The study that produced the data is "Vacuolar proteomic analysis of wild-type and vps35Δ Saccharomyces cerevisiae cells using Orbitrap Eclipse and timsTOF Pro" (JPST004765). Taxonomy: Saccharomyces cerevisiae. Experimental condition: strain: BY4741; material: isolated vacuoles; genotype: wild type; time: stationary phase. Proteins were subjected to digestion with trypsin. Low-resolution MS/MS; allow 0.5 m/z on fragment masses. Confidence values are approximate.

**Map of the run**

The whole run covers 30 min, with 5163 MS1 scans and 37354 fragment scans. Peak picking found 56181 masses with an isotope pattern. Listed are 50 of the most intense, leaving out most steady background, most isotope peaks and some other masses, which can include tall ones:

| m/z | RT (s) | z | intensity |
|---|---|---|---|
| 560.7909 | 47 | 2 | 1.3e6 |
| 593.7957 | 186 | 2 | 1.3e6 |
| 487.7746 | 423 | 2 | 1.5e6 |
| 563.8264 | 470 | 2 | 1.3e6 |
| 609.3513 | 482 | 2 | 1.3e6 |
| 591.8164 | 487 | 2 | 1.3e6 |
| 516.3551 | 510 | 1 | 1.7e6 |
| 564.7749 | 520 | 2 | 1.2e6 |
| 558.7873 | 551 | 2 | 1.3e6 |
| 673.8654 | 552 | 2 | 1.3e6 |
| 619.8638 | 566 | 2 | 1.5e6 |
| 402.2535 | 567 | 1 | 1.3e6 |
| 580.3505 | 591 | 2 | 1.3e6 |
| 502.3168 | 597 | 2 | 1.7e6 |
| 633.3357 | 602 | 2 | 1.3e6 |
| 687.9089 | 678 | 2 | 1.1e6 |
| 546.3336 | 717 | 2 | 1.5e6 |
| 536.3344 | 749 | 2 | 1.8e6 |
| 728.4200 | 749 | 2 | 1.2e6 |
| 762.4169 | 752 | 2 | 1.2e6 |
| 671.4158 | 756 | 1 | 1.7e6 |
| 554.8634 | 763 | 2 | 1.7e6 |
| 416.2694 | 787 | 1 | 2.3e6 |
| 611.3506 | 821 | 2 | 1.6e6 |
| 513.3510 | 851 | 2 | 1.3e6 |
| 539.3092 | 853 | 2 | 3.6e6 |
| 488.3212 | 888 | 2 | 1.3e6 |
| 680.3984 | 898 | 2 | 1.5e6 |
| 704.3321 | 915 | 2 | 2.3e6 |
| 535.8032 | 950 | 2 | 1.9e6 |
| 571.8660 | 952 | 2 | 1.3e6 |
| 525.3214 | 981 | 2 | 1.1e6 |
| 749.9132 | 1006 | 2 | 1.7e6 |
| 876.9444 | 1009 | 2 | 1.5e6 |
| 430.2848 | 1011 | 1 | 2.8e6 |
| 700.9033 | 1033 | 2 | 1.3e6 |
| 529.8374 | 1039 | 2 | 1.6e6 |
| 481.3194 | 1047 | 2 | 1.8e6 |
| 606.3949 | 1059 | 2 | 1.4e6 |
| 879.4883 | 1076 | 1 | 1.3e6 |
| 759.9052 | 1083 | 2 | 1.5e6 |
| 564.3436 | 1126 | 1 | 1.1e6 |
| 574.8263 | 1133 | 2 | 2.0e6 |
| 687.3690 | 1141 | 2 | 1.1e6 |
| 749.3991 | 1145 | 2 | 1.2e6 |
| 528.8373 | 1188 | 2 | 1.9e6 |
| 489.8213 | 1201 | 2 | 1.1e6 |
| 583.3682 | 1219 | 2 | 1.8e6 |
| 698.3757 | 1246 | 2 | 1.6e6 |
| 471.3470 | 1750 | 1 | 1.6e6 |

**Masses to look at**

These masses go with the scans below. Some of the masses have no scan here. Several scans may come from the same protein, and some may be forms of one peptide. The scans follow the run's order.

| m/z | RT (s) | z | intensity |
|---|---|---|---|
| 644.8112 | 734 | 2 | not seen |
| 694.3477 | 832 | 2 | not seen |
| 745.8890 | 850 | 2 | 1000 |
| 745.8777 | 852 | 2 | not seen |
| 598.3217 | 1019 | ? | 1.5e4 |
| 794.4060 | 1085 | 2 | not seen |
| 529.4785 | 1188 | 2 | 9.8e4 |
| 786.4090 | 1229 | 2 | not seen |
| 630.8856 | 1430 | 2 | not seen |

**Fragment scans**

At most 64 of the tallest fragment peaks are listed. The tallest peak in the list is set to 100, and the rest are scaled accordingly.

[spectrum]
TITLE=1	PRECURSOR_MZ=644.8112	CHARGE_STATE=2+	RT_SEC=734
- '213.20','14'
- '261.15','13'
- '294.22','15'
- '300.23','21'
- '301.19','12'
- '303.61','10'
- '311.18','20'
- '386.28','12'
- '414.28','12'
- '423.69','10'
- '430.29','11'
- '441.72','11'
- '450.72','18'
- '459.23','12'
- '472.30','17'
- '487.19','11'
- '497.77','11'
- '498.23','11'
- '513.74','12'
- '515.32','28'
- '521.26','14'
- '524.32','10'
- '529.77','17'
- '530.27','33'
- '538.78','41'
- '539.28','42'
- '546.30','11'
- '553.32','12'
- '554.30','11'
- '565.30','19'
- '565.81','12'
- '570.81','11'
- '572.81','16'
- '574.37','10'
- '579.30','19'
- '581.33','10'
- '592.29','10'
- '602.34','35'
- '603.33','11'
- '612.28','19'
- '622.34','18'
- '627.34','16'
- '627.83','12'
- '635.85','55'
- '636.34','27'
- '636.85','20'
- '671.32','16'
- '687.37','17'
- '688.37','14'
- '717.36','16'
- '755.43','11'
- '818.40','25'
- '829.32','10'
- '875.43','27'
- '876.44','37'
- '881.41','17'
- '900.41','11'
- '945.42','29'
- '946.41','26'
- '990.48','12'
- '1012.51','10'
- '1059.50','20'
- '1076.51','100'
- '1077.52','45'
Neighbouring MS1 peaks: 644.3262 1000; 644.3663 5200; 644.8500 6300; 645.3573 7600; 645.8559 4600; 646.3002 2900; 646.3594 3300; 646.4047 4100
Candidates:
1) LVSNGTDSHM[+15.9949]VL (99%)
Source protein: Serine hydroxymethyltransferase, cytosolic (SHM2, P37291)
Peak annotations: y10 1076.51, p-18(2+) 635.85, y10 M+1 1077.52, y10(2+) 538.78, y5 602.34, y4 515.32, y8 875.43, y7 818.40, b3 300.23, y10-17 1059.50, b7 687.37, y6 717.36, b2 213.20, a4 386.28, b4 414.28, y5 M+1 603.33

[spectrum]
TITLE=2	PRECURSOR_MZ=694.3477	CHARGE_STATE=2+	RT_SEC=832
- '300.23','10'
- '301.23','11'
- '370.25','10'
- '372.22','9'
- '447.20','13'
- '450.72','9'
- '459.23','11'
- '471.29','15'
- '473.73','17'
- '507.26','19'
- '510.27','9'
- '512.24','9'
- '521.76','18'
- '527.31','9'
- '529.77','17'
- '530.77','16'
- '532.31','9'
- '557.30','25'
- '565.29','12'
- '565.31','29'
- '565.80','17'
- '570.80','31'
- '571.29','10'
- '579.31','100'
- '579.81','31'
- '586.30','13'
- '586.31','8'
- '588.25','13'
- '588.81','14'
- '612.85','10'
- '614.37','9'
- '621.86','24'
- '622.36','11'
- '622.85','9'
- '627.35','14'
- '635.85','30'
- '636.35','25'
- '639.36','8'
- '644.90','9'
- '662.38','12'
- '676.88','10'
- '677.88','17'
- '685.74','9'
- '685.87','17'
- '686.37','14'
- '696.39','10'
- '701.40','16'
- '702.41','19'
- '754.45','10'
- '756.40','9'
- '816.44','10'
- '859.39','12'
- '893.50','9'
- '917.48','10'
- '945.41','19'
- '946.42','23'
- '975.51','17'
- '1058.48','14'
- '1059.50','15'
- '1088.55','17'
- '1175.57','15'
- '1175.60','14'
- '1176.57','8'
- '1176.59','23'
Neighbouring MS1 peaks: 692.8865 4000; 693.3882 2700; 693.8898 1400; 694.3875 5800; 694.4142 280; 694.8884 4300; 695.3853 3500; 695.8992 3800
Relative to scan 1, this peptide measures about 99.07 Da heavier. Recurring here: that scan's b3. Moved by the same mass: that scan's y4 to 614.37 (y5 here), y5 to 701.40 (y6 here), y6 to 816.44 (y7 here), y7 to 917.48 (y8 here), y10 to 1175.57 (y11 here).
Candidates:
1) LVSNGTDSHM[+15.9949]VLV (99%)
Source protein: Serine hydroxymethyltransferase, cytosolic (SHM2, P37291)
Peak annotations: b11(2+) or y11-18(2+) 579.31, y10 1088.55, y6 701.40, y11 1175.57, b5 471.29, b10 1058.48, y4-18 or y8(2+) 459.23, y8 917.48, b3 300.23, y7 816.44, b8-18 756.40, b9-18 893.50, y5 614.37

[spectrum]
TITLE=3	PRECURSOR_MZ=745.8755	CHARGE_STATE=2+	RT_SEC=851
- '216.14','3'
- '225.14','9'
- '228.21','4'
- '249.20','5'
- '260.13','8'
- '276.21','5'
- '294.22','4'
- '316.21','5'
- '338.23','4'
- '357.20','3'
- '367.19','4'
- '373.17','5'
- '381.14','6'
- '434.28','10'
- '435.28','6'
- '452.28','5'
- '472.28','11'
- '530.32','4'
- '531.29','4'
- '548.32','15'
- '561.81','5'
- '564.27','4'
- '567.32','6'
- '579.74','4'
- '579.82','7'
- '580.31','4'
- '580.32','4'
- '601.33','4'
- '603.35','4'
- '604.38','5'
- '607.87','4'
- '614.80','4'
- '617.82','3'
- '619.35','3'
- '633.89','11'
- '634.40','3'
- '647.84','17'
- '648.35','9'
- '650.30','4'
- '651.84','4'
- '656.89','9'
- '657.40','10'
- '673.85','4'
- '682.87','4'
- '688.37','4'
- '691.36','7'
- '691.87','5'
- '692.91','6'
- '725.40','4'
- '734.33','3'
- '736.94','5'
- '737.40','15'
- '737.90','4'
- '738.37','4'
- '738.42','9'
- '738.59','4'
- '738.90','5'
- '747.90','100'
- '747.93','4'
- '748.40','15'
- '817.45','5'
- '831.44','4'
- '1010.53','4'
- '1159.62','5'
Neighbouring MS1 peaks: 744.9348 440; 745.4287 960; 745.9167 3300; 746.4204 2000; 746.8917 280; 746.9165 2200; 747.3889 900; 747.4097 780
Candidates:
1) KVDEGSDVLNTWK (45%)
Source protein: Serine hydroxymethyltransferase, cytosolic (SHM2, P37291), if the peptide is right
Peak annotations: y4 548.32, b4 472.28, y3 434.28, y2-17 316.21, y4-18 530.32, b2 228.21

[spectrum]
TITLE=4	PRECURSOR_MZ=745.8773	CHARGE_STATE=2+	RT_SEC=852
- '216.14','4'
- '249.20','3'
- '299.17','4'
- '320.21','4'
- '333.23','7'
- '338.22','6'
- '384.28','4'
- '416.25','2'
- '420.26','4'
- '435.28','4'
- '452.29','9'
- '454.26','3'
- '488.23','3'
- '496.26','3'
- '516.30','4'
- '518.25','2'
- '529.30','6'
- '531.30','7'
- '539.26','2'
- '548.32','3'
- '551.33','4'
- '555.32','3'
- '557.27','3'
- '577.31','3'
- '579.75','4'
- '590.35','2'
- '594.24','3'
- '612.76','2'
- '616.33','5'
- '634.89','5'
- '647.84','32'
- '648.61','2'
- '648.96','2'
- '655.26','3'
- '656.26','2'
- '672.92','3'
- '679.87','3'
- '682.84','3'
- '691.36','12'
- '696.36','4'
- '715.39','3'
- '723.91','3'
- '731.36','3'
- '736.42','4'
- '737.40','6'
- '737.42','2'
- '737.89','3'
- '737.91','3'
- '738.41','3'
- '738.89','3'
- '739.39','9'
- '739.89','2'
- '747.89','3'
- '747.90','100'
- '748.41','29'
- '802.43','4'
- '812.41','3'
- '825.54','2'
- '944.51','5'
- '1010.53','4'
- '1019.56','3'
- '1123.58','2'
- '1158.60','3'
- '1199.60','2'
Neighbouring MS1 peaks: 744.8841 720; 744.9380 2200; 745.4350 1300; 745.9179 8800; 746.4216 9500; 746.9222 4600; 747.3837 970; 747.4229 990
Candidates:
1) KVDEGSDVLNTWK (80%)
Source protein: Serine hydroxymethyltransferase, cytosolic (SHM2, P37291), if the peptide is right
Peak annotations: y4-17 531.30, y2 333.23, b5 529.30, b6 616.33, y8-18 944.51, b4-18 454.26, y4 548.32, b7 731.36, b8-18 812.41, y9 1019.56, b11 1158.60, y3-18 416.25

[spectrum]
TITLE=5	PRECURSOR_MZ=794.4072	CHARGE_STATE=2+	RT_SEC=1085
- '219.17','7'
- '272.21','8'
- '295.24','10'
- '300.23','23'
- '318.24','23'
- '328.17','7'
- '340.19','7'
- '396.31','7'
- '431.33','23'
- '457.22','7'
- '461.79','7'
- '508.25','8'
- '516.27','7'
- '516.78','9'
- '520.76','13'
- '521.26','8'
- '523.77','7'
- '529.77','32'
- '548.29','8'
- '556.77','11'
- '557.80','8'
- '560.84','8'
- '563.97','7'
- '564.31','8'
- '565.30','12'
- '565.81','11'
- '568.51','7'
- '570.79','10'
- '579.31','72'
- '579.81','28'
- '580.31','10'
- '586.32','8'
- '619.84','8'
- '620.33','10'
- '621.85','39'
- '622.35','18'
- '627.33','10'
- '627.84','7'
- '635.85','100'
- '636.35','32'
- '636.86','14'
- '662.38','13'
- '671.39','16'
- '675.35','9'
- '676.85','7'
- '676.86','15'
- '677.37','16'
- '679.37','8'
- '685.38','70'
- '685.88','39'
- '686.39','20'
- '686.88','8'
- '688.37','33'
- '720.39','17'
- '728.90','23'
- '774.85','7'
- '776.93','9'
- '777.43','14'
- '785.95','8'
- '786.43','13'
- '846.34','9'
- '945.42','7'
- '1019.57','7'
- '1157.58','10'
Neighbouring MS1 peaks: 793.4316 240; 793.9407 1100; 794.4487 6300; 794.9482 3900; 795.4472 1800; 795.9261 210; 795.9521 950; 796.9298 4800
Candidates:
1) LVSNGTDSHM[+15.9949]VLVSL (98%)
Source protein: Serine hydroxymethyltransferase, cytosolic (SHM2, P37291)
Peak annotations: b12(2+) or y12-18(2+) 635.85, b11(2+) 579.31, b13(2+) 685.38, y13(2+) 688.37, b10(2+) 529.77, b14(2+) or y14-18(2+) 728.90, b3 300.23, y3 318.24, y4 431.33, y6 677.37, b11 1157.58, a3 272.21, y13-18(2+) 679.37, b4-18 396.31, y2 219.17

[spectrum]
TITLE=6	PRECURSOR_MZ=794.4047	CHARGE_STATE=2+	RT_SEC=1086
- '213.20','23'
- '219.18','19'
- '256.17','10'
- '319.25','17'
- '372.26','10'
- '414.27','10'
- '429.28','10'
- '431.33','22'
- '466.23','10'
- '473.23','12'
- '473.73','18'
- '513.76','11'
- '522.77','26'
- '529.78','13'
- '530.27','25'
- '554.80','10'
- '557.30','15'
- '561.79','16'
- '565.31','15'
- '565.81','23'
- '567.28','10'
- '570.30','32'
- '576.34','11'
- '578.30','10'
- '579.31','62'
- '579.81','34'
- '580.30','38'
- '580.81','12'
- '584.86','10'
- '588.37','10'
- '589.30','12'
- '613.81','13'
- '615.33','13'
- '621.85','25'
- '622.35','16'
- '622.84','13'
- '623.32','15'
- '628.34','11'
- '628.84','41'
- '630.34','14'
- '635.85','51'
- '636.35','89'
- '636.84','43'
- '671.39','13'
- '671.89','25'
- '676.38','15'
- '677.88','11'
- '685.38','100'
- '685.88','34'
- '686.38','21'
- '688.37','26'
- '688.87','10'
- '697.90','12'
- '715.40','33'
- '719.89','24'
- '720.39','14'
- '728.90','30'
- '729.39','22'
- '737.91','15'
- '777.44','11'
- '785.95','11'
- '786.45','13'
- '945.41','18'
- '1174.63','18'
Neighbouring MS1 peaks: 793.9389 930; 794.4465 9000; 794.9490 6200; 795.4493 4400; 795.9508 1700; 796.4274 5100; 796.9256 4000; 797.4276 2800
The same precursor as scan 5 and at about the same time. The peaks in common include scan 5's b11(2+), b13(2+), y2, y4 and y13(2+).
Candidates:
1) LVSNGTDSHM[+15.9949]VLVSL (99%)
Source protein: Serine hydroxymethyltransferase, cytosolic (SHM2, P37291)
Peak annotations: b13(2+) 685.38, b11(2+) 579.31, b12(2+) or y12-18(2+) 635.85, b14(2+) or y14-18(2+) 728.90, y13(2+) 688.37, b2 213.20, y4 431.33, y2 219.18, y11 1174.63, y14(2+) 737.91, b4 414.27

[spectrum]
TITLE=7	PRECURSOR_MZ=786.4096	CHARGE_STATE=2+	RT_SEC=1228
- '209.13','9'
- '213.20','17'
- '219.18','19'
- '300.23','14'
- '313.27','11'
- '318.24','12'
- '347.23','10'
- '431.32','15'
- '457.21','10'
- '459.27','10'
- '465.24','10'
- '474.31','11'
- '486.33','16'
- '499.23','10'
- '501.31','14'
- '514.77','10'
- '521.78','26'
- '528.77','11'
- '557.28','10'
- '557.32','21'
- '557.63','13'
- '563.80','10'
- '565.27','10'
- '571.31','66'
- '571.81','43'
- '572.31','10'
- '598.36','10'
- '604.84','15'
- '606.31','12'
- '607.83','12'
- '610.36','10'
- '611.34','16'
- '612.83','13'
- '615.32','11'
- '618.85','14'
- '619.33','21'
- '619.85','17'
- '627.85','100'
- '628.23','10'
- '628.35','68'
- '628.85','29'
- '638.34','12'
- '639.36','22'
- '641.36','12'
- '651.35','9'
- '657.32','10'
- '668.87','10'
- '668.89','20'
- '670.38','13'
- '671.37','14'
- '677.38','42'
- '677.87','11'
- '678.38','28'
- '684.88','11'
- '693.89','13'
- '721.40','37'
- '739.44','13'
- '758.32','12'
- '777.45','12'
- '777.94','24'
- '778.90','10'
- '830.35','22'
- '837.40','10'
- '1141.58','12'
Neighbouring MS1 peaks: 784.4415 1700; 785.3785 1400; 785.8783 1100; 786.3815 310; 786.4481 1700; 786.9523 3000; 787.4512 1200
Compared with scan 6, the neutral mass is about 15.99 Da lighter. Shared peaks include that scan's b2, y2 and y4. Shifted by that mass, divided by the ion's charge: that scan's b11(2+) to 571.31, b13(2+) to 677.38.
Candidates:
1) LVSNGTDSHMVLVSL (99%)
Source protein: Serine hydroxymethyltransferase, cytosolic (SHM2, P37291)
Peak annotations: b12(2+) or y12-18(2+) 627.85, b11(2+) 571.31, b13(2+) 677.38, y2 219.18, b2 213.20, y4 431.32, b3 300.23, b7-17 670.38, y3 318.24, p-18(2+) 777.45, b11 1141.58, b6 572.31

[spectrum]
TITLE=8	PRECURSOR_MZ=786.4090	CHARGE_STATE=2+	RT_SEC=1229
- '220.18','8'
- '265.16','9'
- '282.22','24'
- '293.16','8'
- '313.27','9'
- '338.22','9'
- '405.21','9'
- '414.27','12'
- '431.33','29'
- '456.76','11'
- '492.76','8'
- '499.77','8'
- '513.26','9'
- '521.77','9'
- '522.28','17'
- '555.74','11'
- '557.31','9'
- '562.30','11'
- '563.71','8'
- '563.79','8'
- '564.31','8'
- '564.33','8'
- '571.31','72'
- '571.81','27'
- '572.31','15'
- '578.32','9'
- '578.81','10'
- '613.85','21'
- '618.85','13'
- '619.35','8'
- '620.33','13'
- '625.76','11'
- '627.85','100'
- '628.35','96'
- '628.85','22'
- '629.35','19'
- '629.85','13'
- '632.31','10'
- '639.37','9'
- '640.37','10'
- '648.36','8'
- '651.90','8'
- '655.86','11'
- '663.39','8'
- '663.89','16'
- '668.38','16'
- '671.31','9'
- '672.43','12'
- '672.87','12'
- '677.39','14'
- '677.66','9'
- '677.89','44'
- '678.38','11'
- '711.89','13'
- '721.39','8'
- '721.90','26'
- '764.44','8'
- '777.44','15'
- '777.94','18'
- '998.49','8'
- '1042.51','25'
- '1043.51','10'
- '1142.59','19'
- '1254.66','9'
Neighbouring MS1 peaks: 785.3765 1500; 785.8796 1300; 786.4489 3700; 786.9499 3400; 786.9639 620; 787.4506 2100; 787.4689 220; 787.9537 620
Candidates: not identified

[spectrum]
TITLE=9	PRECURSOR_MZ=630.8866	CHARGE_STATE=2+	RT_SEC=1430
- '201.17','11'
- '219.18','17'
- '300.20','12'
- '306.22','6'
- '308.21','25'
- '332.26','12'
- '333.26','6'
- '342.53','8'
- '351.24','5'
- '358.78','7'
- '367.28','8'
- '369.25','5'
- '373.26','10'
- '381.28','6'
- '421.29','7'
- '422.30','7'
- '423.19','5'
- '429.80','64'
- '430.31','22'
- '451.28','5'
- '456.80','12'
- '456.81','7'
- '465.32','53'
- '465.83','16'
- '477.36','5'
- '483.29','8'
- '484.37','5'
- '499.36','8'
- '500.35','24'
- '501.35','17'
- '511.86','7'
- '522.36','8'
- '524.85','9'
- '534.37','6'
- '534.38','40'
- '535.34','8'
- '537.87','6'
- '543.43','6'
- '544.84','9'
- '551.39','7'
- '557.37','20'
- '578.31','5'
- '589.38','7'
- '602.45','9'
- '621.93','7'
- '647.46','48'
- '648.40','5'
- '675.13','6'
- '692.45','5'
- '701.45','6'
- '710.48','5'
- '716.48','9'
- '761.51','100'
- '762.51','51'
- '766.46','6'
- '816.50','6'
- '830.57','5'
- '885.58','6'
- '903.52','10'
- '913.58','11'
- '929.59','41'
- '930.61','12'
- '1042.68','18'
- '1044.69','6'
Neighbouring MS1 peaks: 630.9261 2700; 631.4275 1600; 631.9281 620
Candidates:
1) LGHLLLNPALSL (99%)
Source protein: ATP synthase subunit 5, mitochondrial (ATP5, P09457)
Peak annotations: b7 761.51, b8(2+) 429.80, b9(2+) 465.32, b7 M+1 762.51, b6 647.46, b9 929.59, b5 534.38, b3 308.21, y5 500.35, b10 1042.68, y2 219.18, y3 332.26, b9 M+1 930.61, y2-18 201.17, y5-17 483.29, b5 M+1 535.34, p-18(2+) 621.93, b4 421.29, b6 M+1 648.40, y7-17 710.48, a8 830.57

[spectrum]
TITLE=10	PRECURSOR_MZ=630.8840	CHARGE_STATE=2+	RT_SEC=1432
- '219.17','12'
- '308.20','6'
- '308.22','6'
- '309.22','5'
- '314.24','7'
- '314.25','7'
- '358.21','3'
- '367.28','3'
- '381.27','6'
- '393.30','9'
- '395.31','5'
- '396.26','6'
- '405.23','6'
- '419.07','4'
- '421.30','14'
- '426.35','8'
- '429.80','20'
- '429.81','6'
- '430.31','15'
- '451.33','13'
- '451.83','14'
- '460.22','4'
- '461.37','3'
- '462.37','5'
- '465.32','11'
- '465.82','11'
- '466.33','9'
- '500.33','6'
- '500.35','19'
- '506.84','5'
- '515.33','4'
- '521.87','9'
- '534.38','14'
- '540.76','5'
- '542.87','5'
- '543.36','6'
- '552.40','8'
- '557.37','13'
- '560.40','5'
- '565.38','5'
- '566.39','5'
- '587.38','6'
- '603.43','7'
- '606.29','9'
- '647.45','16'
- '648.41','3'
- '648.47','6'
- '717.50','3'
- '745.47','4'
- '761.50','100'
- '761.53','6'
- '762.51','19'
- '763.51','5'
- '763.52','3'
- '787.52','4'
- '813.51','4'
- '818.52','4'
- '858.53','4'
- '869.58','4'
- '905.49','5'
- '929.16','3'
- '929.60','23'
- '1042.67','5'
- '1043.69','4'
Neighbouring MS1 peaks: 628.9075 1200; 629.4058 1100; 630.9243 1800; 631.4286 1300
Same precursor as scan 9 and at about the same time. Shared peaks include scan 9's b6, b7, b8(2+), b9, b9(2+), b10, y2 and y5.
Candidates:
1) LGHLLLNPALSL (99%)
Source protein: ATP synthase subunit 5, mitochondrial (ATP5, P09457)
Peak annotations: b7 761.50, b9 929.60, b8(2+) 429.80, y5 500.35, b6 647.45, b4 421.30, b5 534.38, y2 219.17, b9(2+) 465.32, a4 393.30, b10(2+) 521.87, y3-18 314.25, b3 308.20, b10 1042.67, b8 858.53, b6 M+1 648.41

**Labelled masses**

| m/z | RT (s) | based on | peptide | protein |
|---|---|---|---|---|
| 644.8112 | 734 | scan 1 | LVSNGTDSHM[+15.9949]VL | SHM2 |
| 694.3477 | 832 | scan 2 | LVSNGTDSHM[+15.9949]VLV | SHM2 |
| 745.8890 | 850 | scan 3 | KVDEGSDVLNTWK (only a guess) | SHM2, if the peptide is right |
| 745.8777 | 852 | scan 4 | KVDEGSDVLNTWK (uncertain) | SHM2, if the peptide is right |
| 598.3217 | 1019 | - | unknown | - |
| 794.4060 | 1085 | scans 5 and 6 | LVSNGTDSHM[+15.9949]VLVSL | SHM2 |
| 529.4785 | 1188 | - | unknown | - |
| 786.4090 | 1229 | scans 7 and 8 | LVSNGTDSHMVLVSL | SHM2 |
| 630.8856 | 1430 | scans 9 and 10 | LGHLLLNPALSL | ATP5 |

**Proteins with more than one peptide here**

- Scans 1, 2, 5, 6 and 7: 3 peptides of Serine hydroxymethyltransferase, cytosolic (SHM2, P37291). These scans cover residues 340-354 of its 469 residues. Scans 3 and 4 may belong here too.